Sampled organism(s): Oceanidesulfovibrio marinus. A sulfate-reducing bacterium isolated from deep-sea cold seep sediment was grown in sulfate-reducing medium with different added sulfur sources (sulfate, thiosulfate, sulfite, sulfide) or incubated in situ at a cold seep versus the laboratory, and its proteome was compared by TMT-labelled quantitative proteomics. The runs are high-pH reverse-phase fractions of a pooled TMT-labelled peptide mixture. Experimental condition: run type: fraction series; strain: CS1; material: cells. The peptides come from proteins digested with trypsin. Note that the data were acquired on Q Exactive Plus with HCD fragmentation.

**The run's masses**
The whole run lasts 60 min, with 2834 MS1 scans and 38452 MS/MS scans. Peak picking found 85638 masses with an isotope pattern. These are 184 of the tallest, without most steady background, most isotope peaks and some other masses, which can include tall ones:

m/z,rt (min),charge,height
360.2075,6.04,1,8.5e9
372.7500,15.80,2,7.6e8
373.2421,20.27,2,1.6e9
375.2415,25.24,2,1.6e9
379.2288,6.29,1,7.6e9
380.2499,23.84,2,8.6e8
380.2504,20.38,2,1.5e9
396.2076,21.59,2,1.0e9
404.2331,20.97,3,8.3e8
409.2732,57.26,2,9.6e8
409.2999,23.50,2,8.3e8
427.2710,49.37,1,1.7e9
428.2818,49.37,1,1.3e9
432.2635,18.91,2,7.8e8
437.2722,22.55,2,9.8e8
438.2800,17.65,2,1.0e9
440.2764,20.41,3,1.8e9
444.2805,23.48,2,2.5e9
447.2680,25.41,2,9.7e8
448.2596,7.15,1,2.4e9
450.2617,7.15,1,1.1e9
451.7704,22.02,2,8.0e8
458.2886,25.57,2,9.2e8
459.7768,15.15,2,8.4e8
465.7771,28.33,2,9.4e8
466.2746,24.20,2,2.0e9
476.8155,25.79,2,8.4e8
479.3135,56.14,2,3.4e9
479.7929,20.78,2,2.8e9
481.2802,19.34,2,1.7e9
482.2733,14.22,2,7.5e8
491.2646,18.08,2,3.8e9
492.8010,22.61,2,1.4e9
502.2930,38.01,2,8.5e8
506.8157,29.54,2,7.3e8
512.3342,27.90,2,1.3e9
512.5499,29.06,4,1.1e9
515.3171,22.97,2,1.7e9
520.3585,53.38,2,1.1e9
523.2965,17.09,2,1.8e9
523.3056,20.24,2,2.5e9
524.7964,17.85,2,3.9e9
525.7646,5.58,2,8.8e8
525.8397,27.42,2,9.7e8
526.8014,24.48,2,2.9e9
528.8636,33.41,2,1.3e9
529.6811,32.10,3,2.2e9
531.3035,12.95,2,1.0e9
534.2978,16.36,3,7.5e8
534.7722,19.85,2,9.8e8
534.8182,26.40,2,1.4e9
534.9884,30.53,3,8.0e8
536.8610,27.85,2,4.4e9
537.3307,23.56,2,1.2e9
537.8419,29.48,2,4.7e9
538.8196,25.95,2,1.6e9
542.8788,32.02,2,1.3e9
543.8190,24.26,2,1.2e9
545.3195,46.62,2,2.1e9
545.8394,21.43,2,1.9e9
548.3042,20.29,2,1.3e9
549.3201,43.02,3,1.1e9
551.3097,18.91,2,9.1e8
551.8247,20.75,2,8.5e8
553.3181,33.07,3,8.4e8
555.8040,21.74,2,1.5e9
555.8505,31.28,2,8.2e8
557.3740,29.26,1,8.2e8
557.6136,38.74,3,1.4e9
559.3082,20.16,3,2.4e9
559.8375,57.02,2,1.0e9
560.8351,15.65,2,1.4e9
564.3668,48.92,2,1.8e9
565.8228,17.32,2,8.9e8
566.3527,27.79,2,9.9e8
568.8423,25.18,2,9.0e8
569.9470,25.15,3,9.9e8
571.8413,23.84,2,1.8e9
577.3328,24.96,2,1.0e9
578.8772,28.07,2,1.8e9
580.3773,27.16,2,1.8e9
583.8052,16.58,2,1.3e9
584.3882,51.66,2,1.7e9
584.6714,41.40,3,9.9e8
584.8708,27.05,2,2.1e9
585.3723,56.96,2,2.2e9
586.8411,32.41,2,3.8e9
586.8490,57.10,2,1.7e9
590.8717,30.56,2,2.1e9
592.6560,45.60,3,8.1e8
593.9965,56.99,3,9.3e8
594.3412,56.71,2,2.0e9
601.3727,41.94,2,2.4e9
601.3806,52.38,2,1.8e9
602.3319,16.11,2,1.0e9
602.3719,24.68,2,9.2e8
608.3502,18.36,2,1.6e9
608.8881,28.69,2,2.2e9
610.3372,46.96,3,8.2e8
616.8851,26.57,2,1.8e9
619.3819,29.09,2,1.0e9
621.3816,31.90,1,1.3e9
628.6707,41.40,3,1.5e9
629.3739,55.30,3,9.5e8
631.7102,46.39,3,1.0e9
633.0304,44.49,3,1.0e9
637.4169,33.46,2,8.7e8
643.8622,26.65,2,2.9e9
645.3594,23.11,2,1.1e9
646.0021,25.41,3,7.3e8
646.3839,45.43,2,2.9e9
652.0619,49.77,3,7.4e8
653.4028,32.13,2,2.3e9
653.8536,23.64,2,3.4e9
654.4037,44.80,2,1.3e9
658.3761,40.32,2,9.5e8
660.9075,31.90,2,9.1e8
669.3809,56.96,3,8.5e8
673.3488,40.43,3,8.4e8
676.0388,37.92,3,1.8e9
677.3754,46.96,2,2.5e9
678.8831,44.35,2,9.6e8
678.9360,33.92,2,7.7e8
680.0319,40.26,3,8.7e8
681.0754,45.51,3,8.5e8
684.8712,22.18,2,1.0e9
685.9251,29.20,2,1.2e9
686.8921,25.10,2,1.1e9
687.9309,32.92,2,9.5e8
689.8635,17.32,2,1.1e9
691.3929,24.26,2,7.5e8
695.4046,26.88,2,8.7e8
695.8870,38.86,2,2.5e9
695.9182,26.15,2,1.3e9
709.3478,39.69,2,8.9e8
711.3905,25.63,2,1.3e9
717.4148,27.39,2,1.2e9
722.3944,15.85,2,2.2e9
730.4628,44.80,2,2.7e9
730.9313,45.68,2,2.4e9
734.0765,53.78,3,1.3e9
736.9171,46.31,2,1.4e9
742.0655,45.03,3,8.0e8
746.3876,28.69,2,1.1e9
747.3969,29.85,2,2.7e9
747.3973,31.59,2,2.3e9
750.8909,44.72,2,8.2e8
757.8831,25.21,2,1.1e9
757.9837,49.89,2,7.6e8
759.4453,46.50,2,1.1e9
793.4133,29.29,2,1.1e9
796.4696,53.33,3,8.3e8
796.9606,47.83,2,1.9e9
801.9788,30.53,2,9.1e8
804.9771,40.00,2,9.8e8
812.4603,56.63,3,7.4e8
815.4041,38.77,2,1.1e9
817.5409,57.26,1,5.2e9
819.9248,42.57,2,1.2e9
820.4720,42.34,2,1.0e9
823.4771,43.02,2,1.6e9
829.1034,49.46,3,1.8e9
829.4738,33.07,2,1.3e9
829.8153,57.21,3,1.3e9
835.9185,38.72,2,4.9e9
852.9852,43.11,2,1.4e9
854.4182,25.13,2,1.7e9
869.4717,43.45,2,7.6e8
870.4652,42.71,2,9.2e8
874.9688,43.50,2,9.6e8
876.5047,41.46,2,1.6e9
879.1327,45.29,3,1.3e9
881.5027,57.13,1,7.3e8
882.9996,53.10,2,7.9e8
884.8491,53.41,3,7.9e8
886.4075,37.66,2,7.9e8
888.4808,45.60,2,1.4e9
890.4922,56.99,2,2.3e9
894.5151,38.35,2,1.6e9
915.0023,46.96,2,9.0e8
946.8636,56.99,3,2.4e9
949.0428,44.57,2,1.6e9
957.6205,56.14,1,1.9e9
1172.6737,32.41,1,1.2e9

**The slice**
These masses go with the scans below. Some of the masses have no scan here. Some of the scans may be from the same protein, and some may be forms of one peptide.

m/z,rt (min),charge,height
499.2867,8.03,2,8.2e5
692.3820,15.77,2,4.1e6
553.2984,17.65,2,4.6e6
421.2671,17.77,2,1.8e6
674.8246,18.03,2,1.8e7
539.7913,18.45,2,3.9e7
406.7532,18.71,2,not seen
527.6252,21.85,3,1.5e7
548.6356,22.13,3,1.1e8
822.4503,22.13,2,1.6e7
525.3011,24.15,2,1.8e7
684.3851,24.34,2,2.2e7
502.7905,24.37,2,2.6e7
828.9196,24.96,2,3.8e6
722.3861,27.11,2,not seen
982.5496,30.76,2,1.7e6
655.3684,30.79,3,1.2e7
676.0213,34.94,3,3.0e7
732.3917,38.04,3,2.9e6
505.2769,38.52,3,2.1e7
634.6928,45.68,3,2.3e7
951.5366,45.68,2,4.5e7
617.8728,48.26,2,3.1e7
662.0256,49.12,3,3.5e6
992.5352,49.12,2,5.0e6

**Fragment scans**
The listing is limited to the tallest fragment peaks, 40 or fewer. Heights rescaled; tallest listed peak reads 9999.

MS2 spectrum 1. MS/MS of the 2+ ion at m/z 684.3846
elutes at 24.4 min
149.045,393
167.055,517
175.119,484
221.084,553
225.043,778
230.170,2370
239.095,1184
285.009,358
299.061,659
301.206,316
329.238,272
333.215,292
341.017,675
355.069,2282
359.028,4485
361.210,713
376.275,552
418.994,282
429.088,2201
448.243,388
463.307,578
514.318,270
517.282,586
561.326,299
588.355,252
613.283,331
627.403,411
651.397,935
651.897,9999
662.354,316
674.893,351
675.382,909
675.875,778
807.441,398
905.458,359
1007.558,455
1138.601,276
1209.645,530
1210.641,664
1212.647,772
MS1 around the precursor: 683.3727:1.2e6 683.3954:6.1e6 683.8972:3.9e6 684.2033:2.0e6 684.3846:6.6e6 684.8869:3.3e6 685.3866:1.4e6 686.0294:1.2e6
Possible identities:
1) [TMT6plex]-MSLNTESK[TMT6plex] | good, 90%
Protein: Type I-C CRISPR-associated protein Cas8c/Csd1 (cas8c, A0ABX6NI11)
Ions assigned: 376.28 (y(1)), 463.31 (y(2)), 807.44 (y(5)), 1007.56 (y(7)), 361.21 (b(1)), 448.24 (b(2)), 561.33 (b(3)), 905.46 (b(6)), 675.38 (y(4)-H2O), 333.22 (a(1)), 675.88 (precursor-NH3^2), 230.17 (intact tag)

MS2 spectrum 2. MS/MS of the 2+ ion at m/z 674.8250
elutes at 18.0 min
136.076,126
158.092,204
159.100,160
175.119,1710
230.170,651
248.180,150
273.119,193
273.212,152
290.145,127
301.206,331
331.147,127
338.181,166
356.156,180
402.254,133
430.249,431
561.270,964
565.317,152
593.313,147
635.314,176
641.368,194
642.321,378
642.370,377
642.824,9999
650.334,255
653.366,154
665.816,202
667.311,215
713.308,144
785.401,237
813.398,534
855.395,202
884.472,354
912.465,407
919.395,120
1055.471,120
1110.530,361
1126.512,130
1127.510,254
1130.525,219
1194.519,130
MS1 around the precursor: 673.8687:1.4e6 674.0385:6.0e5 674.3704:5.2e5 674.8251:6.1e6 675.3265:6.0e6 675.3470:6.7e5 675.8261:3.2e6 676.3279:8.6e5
Possible identities:
1) [TMT6plex]-AEYGYVM[Oxidation]DR | firm, 99%
Protein: Type I-C CRISPR-associated protein Cas8c/Csd1 (cas8c, A0ABX6NI11)
Ions assigned: 175.12 (y(1)), 290.15 (y(2)), 919.40 (y(7)), 301.21 (b(1)), 430.25 (b(2)), 593.31 (b(3)), 650.33 (b(4)), 813.40 (b(5)), 912.47 (b(6)), 158.09 (y(1)-NH3), 273.12 (y(2)-NH3), 635.31 (y(5)-CH4SO), 855.40 (y(7)-CH4SO), 1110.53 (b(8)-CH4SO), 273.21 (a(1)), 402.25 (a(2)), 565.32 (a(3)), 785.40 (a(5)), 884.47 (a(6)), 642.82 (precursor-CH4SO^2), 665.82 (precursor-H2O^2), 136.08 (immonium Y), 230.17 (intact tag)

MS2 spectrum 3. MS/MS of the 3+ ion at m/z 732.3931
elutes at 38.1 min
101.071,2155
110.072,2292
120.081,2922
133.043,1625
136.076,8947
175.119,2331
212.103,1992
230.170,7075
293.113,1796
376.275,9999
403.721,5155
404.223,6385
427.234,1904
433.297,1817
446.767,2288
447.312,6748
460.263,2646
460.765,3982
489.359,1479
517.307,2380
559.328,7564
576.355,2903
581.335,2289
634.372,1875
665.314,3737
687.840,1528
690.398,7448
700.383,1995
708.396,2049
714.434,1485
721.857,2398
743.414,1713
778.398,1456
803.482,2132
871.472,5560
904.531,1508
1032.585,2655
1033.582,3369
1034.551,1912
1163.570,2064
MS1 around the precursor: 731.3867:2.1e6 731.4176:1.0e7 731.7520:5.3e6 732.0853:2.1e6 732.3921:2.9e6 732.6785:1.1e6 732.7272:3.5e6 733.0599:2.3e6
Possible identities:
1) [TMT6plex]-TIDPSQYEQTLNEAK[TMT6plex] | firm, 99%
Protein: Efflux RND transporter periplasmic adaptor subunit (DQK91_15645, A0A6P1ZHR5)
Ions assigned: 376.28 (y(1)), 447.31 (y(2)), 576.36 (y(3)), 690.40 (y(4)), 803.48 (y(5)), 904.53 (y(6)), 1032.59 (y(7)), 559.33 (b(3)), 743.41 (b(5)), 871.47 (b(6)), 1163.57 (b(8)), 293.11 (int YE), 101.07 (immonium Q), 136.08 (immonium Y), 230.17 (intact tag), 1033.58 (y(7)+i)

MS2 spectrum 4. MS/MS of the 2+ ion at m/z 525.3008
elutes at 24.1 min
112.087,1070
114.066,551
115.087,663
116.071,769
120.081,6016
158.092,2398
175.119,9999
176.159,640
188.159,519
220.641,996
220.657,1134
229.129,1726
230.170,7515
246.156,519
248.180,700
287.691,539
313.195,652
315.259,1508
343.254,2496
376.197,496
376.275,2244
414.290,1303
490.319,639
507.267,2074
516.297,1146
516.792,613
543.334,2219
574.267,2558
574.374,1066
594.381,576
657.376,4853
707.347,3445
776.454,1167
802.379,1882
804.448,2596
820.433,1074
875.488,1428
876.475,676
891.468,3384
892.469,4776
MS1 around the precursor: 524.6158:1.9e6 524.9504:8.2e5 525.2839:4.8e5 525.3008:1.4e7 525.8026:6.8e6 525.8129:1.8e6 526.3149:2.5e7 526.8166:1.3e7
Possible identities:
1) [TMT6plex]-IAENFAR | firm, 99%
Protein: YhaN AAA domain-containing protein (E8L03_10990, A0ABX6NFP3)
Ions assigned: 175.12 (y(1)), 246.16 (y(2)), 507.27 (y(4)), 707.35 (y(6)), 343.25 (b(1)), 414.29 (b(2)), 543.33 (b(3)), 657.38 (b(4)), 804.45 (b(5)), 875.49 (b(6)), 158.09 (y(1)-NH3), 229.13 (y(2)-NH3), 376.20 (y(3)-NH3), 315.26 (a(1)), 776.45 (a(5)), 516.30 (precursor-H2O^2), 516.79 (precursor-NH3^2), 112.09 (immonium R-NH3), 120.08 (immonium F), 230.17 (intact tag)

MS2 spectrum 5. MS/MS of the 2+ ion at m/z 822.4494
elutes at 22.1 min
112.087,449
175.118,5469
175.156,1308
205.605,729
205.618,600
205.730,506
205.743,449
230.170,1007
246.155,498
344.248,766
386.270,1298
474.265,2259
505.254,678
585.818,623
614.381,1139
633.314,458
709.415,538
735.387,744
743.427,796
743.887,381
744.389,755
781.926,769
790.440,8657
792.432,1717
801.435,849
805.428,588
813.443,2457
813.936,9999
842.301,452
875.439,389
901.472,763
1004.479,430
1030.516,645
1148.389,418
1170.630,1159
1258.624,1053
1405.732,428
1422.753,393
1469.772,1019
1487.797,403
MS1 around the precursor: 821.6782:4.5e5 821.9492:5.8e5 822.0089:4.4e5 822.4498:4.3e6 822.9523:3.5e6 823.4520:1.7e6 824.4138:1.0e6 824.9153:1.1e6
Possible identities:
1) [TMT6plex]-RVEELGQEIGER | good, 90%
Protein: Hypoxanthine phosphoribosyltransferase (hpt, A0A6P1ZIJ2)
Ions assigned: 175.12 (y(1)), 474.27 (y(4)), 901.47 (y(8)), 1030.52 (y(9)), 1258.62 (y(11)), 386.27 (b(1)), 614.38 (b(3)), 743.43 (b(4)), 1170.63 (b(8)), 585.82 (b(8)^2), 1469.77 (b(11)), 735.39 (b(11)^2), 813.44 (precursor-H2O^2), 813.94 (precursor-NH3^2), 112.09 (immonium R-NH3), 230.17 (intact tag)

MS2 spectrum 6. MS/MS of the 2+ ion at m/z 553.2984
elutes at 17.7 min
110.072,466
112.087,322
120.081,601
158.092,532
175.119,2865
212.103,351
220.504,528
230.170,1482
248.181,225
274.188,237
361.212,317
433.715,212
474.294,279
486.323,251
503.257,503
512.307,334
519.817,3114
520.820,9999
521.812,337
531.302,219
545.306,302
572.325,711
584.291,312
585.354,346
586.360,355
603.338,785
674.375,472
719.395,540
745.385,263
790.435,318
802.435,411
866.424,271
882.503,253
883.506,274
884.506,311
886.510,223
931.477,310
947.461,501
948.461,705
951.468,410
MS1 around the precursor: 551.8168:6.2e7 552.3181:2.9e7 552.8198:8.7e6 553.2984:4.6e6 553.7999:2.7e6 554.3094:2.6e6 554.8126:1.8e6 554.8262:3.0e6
Possible identities:
1) [TMT6plex]-MLEAQER | firm, 99%
Protein: YhaN AAA domain-containing protein (E8L03_10990, A0ABX6NFP3)
Ions assigned: 175.12 (y(1)), 503.26 (y(4)), 745.39 (y(6)), 361.21 (b(1)), 474.29 (b(2)), 603.34 (b(3)), 674.38 (b(4)), 802.44 (b(5)), 931.48 (b(6)), 158.09 (y(1)-NH3), 112.09 (immonium R-NH3), 230.17 (intact tag)

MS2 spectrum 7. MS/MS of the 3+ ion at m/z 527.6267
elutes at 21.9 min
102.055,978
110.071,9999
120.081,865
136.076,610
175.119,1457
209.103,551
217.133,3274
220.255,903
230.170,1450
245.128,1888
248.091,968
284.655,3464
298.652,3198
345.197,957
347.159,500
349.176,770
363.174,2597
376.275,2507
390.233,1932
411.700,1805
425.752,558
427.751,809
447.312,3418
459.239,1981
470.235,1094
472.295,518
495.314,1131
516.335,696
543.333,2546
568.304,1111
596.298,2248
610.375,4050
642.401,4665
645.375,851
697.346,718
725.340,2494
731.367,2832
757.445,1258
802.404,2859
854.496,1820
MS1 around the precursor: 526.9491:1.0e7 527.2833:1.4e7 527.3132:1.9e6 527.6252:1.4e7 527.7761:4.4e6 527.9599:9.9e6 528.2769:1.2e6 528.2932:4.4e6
Possible identities:
1) [TMT6plex]-ELAVHAGGEALER | firm, 99%
Protein: YhaN AAA domain-containing protein (E8L03_10990, A0ABX6NFP3)
Ions assigned: 175.12 (y(1)), 731.37 (y(7)), 802.40 (y(8)), 470.24 (y(9)^2), 472.30 (b(2)), 543.33 (b(3)), 642.40 (b(4)), 390.23 (b(5)^2), 425.75 (b(6)^2), 102.06 (immonium E), 110.07 (immonium H), 230.17 (intact tag)

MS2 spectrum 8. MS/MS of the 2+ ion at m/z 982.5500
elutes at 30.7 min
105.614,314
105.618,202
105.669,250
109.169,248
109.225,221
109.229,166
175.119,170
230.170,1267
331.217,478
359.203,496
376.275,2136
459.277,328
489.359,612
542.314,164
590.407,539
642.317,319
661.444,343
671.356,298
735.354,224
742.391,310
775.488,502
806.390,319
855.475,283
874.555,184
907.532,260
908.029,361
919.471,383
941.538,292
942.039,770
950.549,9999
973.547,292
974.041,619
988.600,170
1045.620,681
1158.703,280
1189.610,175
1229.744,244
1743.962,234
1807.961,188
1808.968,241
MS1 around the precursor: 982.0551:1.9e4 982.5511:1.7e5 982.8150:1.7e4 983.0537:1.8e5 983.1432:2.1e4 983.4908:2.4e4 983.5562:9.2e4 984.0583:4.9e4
Possible identities:
1) [TMT6plex]-TQM[Oxidation]EALGNVNATIK[TMT6plex] | firm, 99%
Protein: Type I-C CRISPR-associated protein Cas8c/Csd1 (cas8c, A0ABX6NI11)
Ions assigned: 376.28 (y(1)), 489.36 (y(2)), 590.41 (y(3)), 661.44 (y(4)), 775.49 (y(5)), 874.56 (y(6)), 988.60 (y(7)), 1045.62 (y(8)), 1158.70 (y(9)), 1229.74 (y(10)), 331.22 (b(1)), 459.28 (b(2)), 735.35 (b(4)), 806.39 (b(5)), 919.47 (b(6)), 1189.61 (b(9)), 542.31 (b(3)-CH4SO), 671.36 (b(4)-CH4SO), 742.39 (b(5)-CH4SO), 855.48 (b(6)-CH4SO), 950.55 (precursor-CH4SO^2), 973.55 (precursor-H2O^2), 974.04 (precursor-NH3^2), 230.17 (intact tag)

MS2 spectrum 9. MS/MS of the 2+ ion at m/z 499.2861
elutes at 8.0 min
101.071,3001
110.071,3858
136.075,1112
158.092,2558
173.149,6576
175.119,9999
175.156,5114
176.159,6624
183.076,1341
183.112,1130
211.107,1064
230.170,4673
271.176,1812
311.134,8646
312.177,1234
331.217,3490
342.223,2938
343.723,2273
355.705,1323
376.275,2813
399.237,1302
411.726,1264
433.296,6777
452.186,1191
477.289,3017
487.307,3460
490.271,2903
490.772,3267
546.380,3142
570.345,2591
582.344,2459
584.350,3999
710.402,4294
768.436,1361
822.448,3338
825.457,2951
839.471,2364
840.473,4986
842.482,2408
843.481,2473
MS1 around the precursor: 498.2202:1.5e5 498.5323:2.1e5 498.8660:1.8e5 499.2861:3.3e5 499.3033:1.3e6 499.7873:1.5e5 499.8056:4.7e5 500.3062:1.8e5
Possible identities:
1) NAEHLGK[TMT6plex] | firm, 98%
Protein: Flavodoxin family protein (DQK91_06290, A0A6P1ZI48)
Ions assigned: 376.28 (y(1)), 433.30 (y(2)), 546.38 (y(3)), 342.22 (y(4)^2), 452.19 (b(4)), 158.09 (a(2)), 490.77 (precursor-NH3^2), 110.07 (immonium H), 230.17 (intact tag)

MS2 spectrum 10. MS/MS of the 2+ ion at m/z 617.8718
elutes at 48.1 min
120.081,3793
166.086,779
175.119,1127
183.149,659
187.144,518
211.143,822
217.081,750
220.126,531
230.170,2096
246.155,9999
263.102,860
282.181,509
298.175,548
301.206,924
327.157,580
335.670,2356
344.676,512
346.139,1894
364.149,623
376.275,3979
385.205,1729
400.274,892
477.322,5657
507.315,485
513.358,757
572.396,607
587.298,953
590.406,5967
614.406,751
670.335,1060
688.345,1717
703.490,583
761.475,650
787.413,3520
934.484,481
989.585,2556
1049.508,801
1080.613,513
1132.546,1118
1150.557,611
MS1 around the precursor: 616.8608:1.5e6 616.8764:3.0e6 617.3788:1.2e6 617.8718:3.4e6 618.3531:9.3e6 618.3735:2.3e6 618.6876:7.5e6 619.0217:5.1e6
Possible identities:
1) [TMT6plex]-AVLTFLDAR | firm, 99%
Protein: Type I-C CRISPR-associated protein Cas8c/Csd1 (cas8c, A0ABX6NI11)
Ions assigned: 175.12 (y(1)), 246.16 (y(2)), 301.21 (b(1)), 400.27 (b(2)), 513.36 (b(3)), 614.41 (b(4)), 761.48 (b(5)), 989.59 (b(7)), 120.08 (immonium F), 230.17 (intact tag)
Probable second peptide in the scan: [TMT6plex]-DNQTVFDTILTK[TMT6plex] (3+, m/z 618.35): 376.28 (y(1)), 477.32 (y(2)), 587.30 (b(3)), 590.41 (y(3)), 688.35 (b(4)), 703.49 (y(4)), 787.41 (b(5)), 934.48 (b(6)), 1049.51 (b(7)), 1150.56 (b(8))

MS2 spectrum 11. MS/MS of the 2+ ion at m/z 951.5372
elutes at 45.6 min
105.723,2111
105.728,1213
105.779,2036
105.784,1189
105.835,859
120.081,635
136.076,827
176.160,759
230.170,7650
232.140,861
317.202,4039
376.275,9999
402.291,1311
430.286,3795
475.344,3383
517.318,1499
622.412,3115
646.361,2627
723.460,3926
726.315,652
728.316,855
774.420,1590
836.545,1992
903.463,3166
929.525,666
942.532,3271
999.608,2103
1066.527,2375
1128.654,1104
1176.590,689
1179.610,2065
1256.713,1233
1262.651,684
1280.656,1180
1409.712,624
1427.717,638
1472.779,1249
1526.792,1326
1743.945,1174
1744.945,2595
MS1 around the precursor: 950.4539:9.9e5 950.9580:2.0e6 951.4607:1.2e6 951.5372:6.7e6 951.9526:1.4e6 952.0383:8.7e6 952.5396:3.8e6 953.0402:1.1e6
Possible identities:
1) [TMT6plex]-SISEQEYLTFVK[TMT6plex] | firm, 99%
Protein: Efflux RND transporter periplasmic adaptor subunit (DQK91_15645, A0A6P1ZHR5)
Ions assigned: 376.28 (y(1)), 475.34 (y(2)), 622.41 (y(3)), 723.46 (y(4)), 836.55 (y(5)), 999.61 (y(6)), 1128.65 (y(7)), 1256.71 (y(8)), 1472.78 (y(10)), 317.20 (b(1)), 430.29 (b(2)), 517.32 (b(3)), 646.36 (b(4)), 774.42 (b(5)), 903.46 (b(6)), 1066.53 (b(7)), 1179.61 (b(8)), 1280.66 (b(9)), 1427.72 (b(10)), 1526.79 (b(11)), 1262.65 (b(9)-H2O), 1409.71 (b(10)-H2O), 402.29 (a(2)), 942.53 (precursor-H2O^2), 120.08 (immonium F), 136.08 (immonium Y), 230.17 (intact tag)

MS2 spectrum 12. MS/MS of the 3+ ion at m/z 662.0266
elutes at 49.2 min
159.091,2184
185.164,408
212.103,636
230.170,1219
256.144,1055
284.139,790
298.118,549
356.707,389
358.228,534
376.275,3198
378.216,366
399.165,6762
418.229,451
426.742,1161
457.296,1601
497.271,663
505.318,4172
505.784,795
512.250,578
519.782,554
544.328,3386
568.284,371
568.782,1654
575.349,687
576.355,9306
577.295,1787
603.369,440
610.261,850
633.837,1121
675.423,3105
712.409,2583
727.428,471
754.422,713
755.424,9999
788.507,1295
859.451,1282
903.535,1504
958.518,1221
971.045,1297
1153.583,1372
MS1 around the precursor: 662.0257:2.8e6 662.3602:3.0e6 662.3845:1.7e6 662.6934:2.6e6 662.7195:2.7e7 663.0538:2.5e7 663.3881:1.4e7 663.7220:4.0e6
Possible identities:
1) [TMT6plex]-VQWTDVWQPAGIAAGR | fair, 75%
Protein: YhaN AAA domain-containing protein (E8L03_10990, A0ABX6NFP3), if the peptide is right
Ions assigned: 712.41 (y(8)), 356.71 (y(8)^2), 457.30 (b(2)), 859.45 (b(5)), 958.52 (b(6)), 159.09 (immonium W), 230.17 (intact tag)

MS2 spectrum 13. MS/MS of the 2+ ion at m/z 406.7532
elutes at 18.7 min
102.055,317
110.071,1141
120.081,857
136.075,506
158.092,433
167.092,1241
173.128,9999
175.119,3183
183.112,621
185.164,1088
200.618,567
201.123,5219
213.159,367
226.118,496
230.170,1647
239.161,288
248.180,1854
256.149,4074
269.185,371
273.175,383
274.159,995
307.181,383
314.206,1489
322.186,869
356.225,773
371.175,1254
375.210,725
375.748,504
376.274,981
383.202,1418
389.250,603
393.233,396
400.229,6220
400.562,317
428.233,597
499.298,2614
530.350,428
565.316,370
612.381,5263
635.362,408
Possible identities:
1) SLLVPQR | good, 95%
Protein: Efflux RND transporter periplasmic adaptor subunit (DQK91_15645, A0A6P1ZHR5)
Ions assigned: 175.12 (y(1)), 400.23 (y(3)), 499.30 (y(4)), 612.38 (y(5)), 201.12 (b(2)), 314.21 (b(3)), 158.09 (y(1)-NH3), 383.20 (y(3)-NH3), 183.11 (b(2)-H2O), 173.13 (a(2)), 185.16 (int LV-CO), 213.16 (int LV), 226.12 (int PQ)

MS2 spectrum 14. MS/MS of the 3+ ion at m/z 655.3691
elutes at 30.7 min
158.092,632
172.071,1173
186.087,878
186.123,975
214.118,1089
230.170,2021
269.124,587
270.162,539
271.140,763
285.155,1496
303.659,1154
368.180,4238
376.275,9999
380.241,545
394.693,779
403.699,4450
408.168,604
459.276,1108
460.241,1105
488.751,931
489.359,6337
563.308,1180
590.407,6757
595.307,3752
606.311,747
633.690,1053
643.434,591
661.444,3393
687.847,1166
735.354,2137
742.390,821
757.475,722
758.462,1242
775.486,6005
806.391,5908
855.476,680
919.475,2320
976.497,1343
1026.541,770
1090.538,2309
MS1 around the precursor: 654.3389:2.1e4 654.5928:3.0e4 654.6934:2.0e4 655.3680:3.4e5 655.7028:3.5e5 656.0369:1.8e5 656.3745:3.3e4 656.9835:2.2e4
Same neutral mass as scan 8, in a different charge state and at about the same time. The peaks in common include that scan's b(4), b(5), b(6), y(1), y(2), y(3), y(4) and y(5).
Possible identities:
1) [TMT6plex]-TQM[Oxidation]EALGNVNATIK[TMT6plex] | firm, 99%
Protein: Type I-C CRISPR-associated protein Cas8c/Csd1 (cas8c, A0ABX6NI11)
Ions assigned: 376.28 (y(1)), 489.36 (y(2)), 590.41 (y(3)), 661.44 (y(4)), 775.49 (y(5)), 459.28 (b(2)), 606.31 (b(3)), 735.35 (b(4)), 806.39 (b(5)), 919.48 (b(6)), 976.50 (b(7)), 1090.54 (b(8)), 643.43 (y(4)-H2O), 757.48 (y(5)-H2O), 758.46 (y(5)-NH3), 742.39 (b(5)-CH4SO), 855.48 (b(6)-CH4SO), 1026.54 (b(8)-CH4SO), 158.09 (int NA-CO), 172.07 (int GN), 186.09 (int NA), 186.12 (int NV-CO), 214.12 (int NV), 271.14 (int GNV), 285.16 (int LGN), 230.17 (intact tag)

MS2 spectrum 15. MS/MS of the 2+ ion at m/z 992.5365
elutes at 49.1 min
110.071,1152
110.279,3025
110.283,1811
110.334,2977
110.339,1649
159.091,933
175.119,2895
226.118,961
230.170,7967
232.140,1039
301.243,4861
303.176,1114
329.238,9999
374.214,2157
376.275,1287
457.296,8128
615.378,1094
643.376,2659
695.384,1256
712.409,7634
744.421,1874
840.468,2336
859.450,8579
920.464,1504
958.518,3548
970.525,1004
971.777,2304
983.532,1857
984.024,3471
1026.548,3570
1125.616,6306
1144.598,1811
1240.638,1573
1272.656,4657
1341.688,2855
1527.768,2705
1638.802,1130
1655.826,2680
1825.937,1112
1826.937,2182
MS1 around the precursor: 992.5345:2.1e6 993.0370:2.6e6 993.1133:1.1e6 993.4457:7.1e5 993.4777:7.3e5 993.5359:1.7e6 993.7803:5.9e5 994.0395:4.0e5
Possible identities:
1) [TMT6plex]-VQWTDVWQPAGIAAGR | firm, 99%
Protein: YhaN AAA domain-containing protein (E8L03_10990, A0ABX6NFP3)
Ions assigned: 175.12 (y(1)), 232.14 (y(2)), 303.18 (y(3)), 374.21 (y(4)), 712.41 (y(8)), 840.47 (y(9)), 1026.55 (y(10)), 1125.62 (y(11)), 1240.64 (y(12)), 1341.69 (y(13)), 1527.77 (y(14)), 1655.83 (y(15)), 329.24 (b(1)), 457.30 (b(2)), 643.38 (b(3)), 744.42 (b(4)), 859.45 (b(5)), 958.52 (b(6)), 1144.60 (b(7)), 1272.66 (b(8)), 695.38 (y(8)-NH3), 1638.80 (y(15)-NH3), 301.24 (a(1)), 615.38 (a(3)), 983.53 (precursor-H2O^2), 984.02 (precursor-NH3^2), 226.12 (int QP), 159.09 (immonium W), 230.17 (intact tag)

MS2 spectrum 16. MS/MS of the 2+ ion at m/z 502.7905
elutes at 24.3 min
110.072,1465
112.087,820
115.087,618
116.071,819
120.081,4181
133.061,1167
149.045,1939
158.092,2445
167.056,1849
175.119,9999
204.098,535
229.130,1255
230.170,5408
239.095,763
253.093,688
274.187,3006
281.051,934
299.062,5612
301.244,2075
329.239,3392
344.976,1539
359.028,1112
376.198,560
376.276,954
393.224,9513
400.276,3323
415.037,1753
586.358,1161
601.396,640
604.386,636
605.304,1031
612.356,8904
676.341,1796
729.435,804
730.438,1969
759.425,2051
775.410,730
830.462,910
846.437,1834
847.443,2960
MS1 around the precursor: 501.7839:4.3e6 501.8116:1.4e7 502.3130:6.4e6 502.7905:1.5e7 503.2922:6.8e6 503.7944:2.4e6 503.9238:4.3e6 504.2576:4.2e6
Possible identities:
1) [TMT6plex]-VAPDFAR | firm, 98%
Protein: YhaN AAA domain-containing protein (E8L03_10990, A0ABX6NFP3)
Ions assigned: 175.12 (y(1)), 393.22 (y(3)), 605.30 (y(5)), 676.34 (y(6)), 329.24 (b(1)), 400.28 (b(2)), 612.36 (b(4)), 759.43 (b(5)), 830.46 (b(6)), 158.09 (y(1)-NH3), 229.13 (y(2)-NH3), 376.20 (y(3)-NH3), 301.24 (a(1)), 112.09 (immonium R-NH3), 120.08 (immonium F), 230.17 (intact tag)

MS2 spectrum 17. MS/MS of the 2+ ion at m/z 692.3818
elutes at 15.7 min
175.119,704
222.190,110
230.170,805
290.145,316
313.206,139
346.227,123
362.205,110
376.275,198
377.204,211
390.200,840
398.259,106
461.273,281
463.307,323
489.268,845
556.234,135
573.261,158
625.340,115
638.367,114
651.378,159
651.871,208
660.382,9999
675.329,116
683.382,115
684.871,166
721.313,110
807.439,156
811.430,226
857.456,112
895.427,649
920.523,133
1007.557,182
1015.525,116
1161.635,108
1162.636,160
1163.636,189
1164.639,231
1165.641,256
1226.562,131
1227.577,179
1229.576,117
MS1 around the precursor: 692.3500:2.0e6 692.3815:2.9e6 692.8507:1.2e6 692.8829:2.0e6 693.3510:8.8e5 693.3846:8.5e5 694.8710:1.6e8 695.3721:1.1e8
Against scan 1, the neutral mass is about 15.99 Da heavier. The peaks in common include that scan's y(1), y(2), y(5) and y(7). Moved by the same mass: that scan's b(1) to 377.20.
Possible identities:
1) [TMT6plex]-M[Oxidation]SLNTESK[TMT6plex] | good, 90%
Protein: Type I-C CRISPR-associated protein Cas8c/Csd1 (cas8c, A0ABX6NI11)
Ions assigned: 376.28 (y(1)), 463.31 (y(2)), 807.44 (y(5)), 920.52 (y(6)), 1007.56 (y(7)), 377.20 (b(1)), 857.46 (b(6)-CH4SO), 660.38 (precursor-CH4SO^2), 230.17 (intact tag)

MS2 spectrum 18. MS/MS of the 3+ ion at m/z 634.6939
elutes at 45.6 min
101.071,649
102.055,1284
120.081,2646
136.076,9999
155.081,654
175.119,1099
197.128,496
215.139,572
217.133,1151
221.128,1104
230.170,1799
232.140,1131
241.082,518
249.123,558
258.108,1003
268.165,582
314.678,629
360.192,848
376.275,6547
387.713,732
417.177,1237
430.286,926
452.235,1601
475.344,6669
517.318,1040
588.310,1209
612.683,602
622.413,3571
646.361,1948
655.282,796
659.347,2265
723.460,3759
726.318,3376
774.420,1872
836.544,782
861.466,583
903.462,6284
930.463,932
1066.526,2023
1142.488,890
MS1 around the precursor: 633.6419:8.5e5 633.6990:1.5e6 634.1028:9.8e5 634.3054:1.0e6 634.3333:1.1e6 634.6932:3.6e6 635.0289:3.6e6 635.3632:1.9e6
The same neutral mass as scan 11, in a different charge state and at about the same time. The peaks in common include scan 11's b(5), b(6), b(7), y(1), y(2), y(3), y(4) and y(5).
Possible identities:
1) [TMT6plex]-SISEQEYLTFVK[TMT6plex] | firm, 99%
Protein: Efflux RND transporter periplasmic adaptor subunit (DQK91_15645, A0A6P1ZHR5)
Ions assigned: 376.28 (y(1)), 475.34 (y(2)), 622.41 (y(3)), 723.46 (y(4)), 836.54 (y(5)), 430.29 (b(2)), 517.32 (b(3)), 646.36 (b(4)), 774.42 (b(5)), 903.46 (b(6)), 1066.53 (b(7)), 197.13 (int LT-H2O), 215.14 (int LT), 221.13 (int TF-CO), 249.12 (int TF), 258.11 (int EQ), 101.07 (immonium Q), 102.06 (immonium E), 120.08 (immonium F), 136.08 (immonium Y), 230.17 (intact tag)

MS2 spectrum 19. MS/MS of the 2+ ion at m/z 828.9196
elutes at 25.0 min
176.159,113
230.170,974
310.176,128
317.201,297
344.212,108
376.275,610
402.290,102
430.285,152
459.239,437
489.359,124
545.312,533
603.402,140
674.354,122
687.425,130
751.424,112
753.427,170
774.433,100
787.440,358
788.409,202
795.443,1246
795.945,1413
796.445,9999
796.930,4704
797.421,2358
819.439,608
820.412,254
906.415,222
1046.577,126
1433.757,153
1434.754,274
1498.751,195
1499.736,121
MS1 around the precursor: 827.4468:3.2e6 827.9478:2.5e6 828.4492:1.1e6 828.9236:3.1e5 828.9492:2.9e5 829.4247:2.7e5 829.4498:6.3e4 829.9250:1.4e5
Possible identities:
1) [TMT6plex]-NDAFNDVM[Oxidation]EK[TMT6plex] | good, 90%
Protein: Flavodoxin family protein (DQK91_06290, A0A6P1ZI48)
Ions assigned: 376.28 (y(1)), 751.42 (y(4)), 344.21 (b(1)), 459.24 (b(2)), 906.42 (b(6)), 687.43 (y(4)-CH4SO), 230.17 (intact tag)

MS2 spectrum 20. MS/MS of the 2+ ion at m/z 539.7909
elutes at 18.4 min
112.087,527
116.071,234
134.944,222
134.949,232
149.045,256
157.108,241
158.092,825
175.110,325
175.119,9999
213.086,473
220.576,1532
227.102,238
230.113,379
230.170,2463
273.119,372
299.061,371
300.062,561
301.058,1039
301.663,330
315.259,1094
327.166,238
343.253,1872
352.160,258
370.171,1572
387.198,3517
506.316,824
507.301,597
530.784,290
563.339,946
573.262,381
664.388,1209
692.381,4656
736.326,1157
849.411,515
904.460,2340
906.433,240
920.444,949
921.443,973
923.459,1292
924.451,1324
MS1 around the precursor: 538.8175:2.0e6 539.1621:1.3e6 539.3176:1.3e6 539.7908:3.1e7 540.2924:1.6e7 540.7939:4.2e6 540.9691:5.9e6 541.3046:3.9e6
Possible identities:
1) [TMT6plex]-LYGEPDR | good, 95%
Protein: Type I-C CRISPR-associated protein Cas8c/Csd1 (cas8c, A0ABX6NI11)
Ions assigned: 175.12 (y(1)), 387.20 (y(3)), 573.26 (y(5)), 736.33 (y(6)), 343.25 (b(1)), 506.32 (b(2)), 563.34 (b(3)), 692.38 (b(4)), 904.46 (b(6)), 157.11 (y(1)-H2O), 158.09 (y(1)-NH3), 273.12 (y(2)-NH3), 370.17 (y(3)-NH3), 315.26 (a(1)), 664.39 (a(4)), 530.78 (precursor-H2O^2), 213.09 (int PD), 227.10 (int EP), 112.09 (immonium R-NH3), 230.17 (intact tag)

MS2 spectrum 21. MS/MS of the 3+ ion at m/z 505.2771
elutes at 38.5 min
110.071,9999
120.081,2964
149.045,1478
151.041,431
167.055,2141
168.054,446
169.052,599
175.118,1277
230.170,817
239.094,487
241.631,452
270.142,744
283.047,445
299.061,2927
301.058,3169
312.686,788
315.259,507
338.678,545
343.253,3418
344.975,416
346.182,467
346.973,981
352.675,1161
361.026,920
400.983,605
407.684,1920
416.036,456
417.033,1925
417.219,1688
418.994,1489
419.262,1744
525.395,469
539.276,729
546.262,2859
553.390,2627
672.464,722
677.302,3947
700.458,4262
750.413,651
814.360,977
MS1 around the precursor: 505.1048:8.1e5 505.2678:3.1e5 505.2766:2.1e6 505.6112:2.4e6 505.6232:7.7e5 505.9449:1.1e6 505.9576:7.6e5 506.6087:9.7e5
Possible identities:
1) [TMT6plex]-IPIFHMEAGNR | firm, 99%
Protein: UDP-N-acetylglucosamine 2-epimerase (Non-hydrolyzing) (DQK91_07675, A0A6P1ZL35)
Ions assigned: 175.12 (y(1)), 346.18 (y(3)), 417.22 (y(4)), 546.26 (y(5)), 677.30 (y(6)), 814.36 (y(7)), 407.68 (y(7)^2), 343.25 (b(1)), 553.39 (b(3)), 700.46 (b(4)), 419.26 (b(5)^2), 315.26 (a(1)), 525.40 (a(3)), 672.46 (a(4)), 110.07 (immonium H), 120.08 (immonium F), 230.17 (intact tag)

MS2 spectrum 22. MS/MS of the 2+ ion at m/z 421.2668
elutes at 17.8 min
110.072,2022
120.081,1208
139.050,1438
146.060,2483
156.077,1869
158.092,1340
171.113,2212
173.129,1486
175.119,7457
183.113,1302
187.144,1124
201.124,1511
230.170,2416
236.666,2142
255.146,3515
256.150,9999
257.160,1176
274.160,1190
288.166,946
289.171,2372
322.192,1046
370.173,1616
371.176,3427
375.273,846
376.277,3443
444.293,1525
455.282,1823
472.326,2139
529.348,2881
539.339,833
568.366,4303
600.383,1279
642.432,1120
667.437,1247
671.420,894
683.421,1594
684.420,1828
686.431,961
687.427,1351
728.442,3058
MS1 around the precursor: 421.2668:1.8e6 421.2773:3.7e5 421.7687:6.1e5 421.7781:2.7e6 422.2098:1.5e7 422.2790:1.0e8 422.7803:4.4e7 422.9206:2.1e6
Possible identities:
1) IGAGVVAVR | firm, 99%
Protein: Flavodoxin family protein (DQK91_06290, A0A6P1ZI48)
Ions assigned: 175.12 (y(1)), 444.29 (y(4)), 600.38 (y(6)), 671.42 (y(7)), 728.44 (y(8)), 171.11 (b(2)), 158.09 (y(1)-NH3), 257.16 (y(2)-NH3)

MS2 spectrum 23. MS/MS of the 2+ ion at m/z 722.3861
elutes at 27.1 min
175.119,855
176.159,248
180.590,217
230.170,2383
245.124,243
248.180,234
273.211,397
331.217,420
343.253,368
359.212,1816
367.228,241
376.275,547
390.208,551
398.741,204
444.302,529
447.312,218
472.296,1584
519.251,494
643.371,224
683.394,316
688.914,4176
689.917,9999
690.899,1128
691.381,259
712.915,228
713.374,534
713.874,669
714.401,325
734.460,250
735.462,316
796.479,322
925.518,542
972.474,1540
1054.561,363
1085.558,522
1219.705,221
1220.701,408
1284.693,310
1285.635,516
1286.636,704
Possible identities:
1) [TMT6plex]-ELPNLEEQSR | firm, 99%
Protein: YhaN AAA domain-containing protein (E8L03_10990, A0ABX6NFP3)
Ions assigned: 175.12 (y(1)), 390.21 (y(3)), 519.25 (y(4)), 972.47 (y(8)), 1085.56 (y(9)), 359.21 (b(1)), 472.30 (b(2)), 683.39 (b(4)), 796.48 (b(5)), 925.52 (b(6)), 1054.56 (b(7)), 245.12 (y(2)-NH3), 331.22 (a(1)), 444.30 (a(2)), 713.37 (precursor-H2O^2), 713.87 (precursor-NH3^2), 230.17 (intact tag)

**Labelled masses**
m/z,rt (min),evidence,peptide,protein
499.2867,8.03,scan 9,NAEHLGK[TMT6plex],Flavodoxin family protein (A0A6P1ZI48)
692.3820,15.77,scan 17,[TMT6plex]-M[Oxidation]SLNTESK[TMT6plex],cas8c
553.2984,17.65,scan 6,[TMT6plex]-MLEAQER,YhaN AAA domain-containing protein (A0ABX6NFP3)
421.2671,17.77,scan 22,IGAGVVAVR,Flavodoxin family protein (A0A6P1ZI48)
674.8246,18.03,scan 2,[TMT6plex]-AEYGYVM[Oxidation]DR,cas8c
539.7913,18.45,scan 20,[TMT6plex]-LYGEPDR,cas8c
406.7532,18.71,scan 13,SLLVPQR,Efflux RND transporter periplasmic adaptor subunit (A0A6P1ZHR5)
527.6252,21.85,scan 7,[TMT6plex]-ELAVHAGGEALER,YhaN AAA domain-containing protein (A0ABX6NFP3)
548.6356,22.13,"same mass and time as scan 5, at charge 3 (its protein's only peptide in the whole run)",[TMT6plex]-RVEELGQEIGER,hpt (rests on one peptide)
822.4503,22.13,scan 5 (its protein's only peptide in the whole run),[TMT6plex]-RVEELGQEIGER,hpt (rests on one peptide)
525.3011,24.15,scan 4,[TMT6plex]-IAENFAR,YhaN AAA domain-containing protein (A0ABX6NFP3)
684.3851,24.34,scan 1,[TMT6plex]-MSLNTESK[TMT6plex],cas8c
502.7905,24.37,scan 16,[TMT6plex]-VAPDFAR,YhaN AAA domain-containing protein (A0ABX6NFP3)
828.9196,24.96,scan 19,[TMT6plex]-NDAFNDVM[Oxidation]EK[TMT6plex],Flavodoxin family protein (A0A6P1ZI48)
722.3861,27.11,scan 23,[TMT6plex]-ELPNLEEQSR,YhaN AAA domain-containing protein (A0ABX6NFP3)
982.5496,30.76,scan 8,[TMT6plex]-TQM[Oxidation]EALGNVNATIK[TMT6plex],cas8c
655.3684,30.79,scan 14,[TMT6plex]-TQM[Oxidation]EALGNVNATIK[TMT6plex],cas8c
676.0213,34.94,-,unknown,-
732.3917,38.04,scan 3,[TMT6plex]-TIDPSQYEQTLNEAK[TMT6plex],Efflux RND transporter periplasmic adaptor subunit (A0A6P1ZHR5)
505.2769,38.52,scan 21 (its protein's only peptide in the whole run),[TMT6plex]-IPIFHMEAGNR,UDP-N-acetylglucosamine 2-epimerase (Non-hydrolyzing) (A0A6P1ZL35) (rests on one peptide)
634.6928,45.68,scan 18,[TMT6plex]-SISEQEYLTFVK[TMT6plex],Efflux RND transporter periplasmic adaptor subunit (A0A6P1ZHR5)
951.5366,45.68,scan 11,[TMT6plex]-SISEQEYLTFVK[TMT6plex],Efflux RND transporter periplasmic adaptor subunit (A0A6P1ZHR5)
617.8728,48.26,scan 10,[TMT6plex]-AVLTFLDAR,cas8c
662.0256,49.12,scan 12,[TMT6plex]-VQWTDVWQPAGIAAGR (uncertain),"YhaN AAA domain-containing protein (A0ABX6NFP3), if the peptide is right"
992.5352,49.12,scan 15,[TMT6plex]-VQWTDVWQPAGIAAGR,YhaN AAA domain-containing protein (A0ABX6NFP3)

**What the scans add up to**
- Scans 1, 2, 8, 10, 14, 17 and 20: 5 peptides of Type I-C CRISPR-associated protein Cas8c/Csd1 (cas8c, A0ABX6NI11). These scans cover residues 134-142, 166-172, 495-502, 518-531 and 560-568 of its 623 residues.
- Scans 3, 11, 13 and 18: 3 peptides of Efflux RND transporter periplasmic adaptor subunit (DQK91_15645, A0A6P1ZHR5). These scans cover residues 109-123, 231-242 and 315-321 of its 420 residues.
- Scans 4, 6, 7, 15, 16 and 23: 6 peptides of YhaN AAA domain-containing protein (E8L03_10990, A0ABX6NFP3). These scans cover residues 494-500, 662-668, 859-874, 1052-1058, 1125-1134 and 1149-1161 of its 1393 residues. Scan 12 may belong here too.
- Scans 9, 19 and 22: 3 peptides of Flavodoxin family protein (DQK91_06290, A0A6P1ZI48). These scans cover residues 65-74, 118-126 and 174-180 of its 203 residues.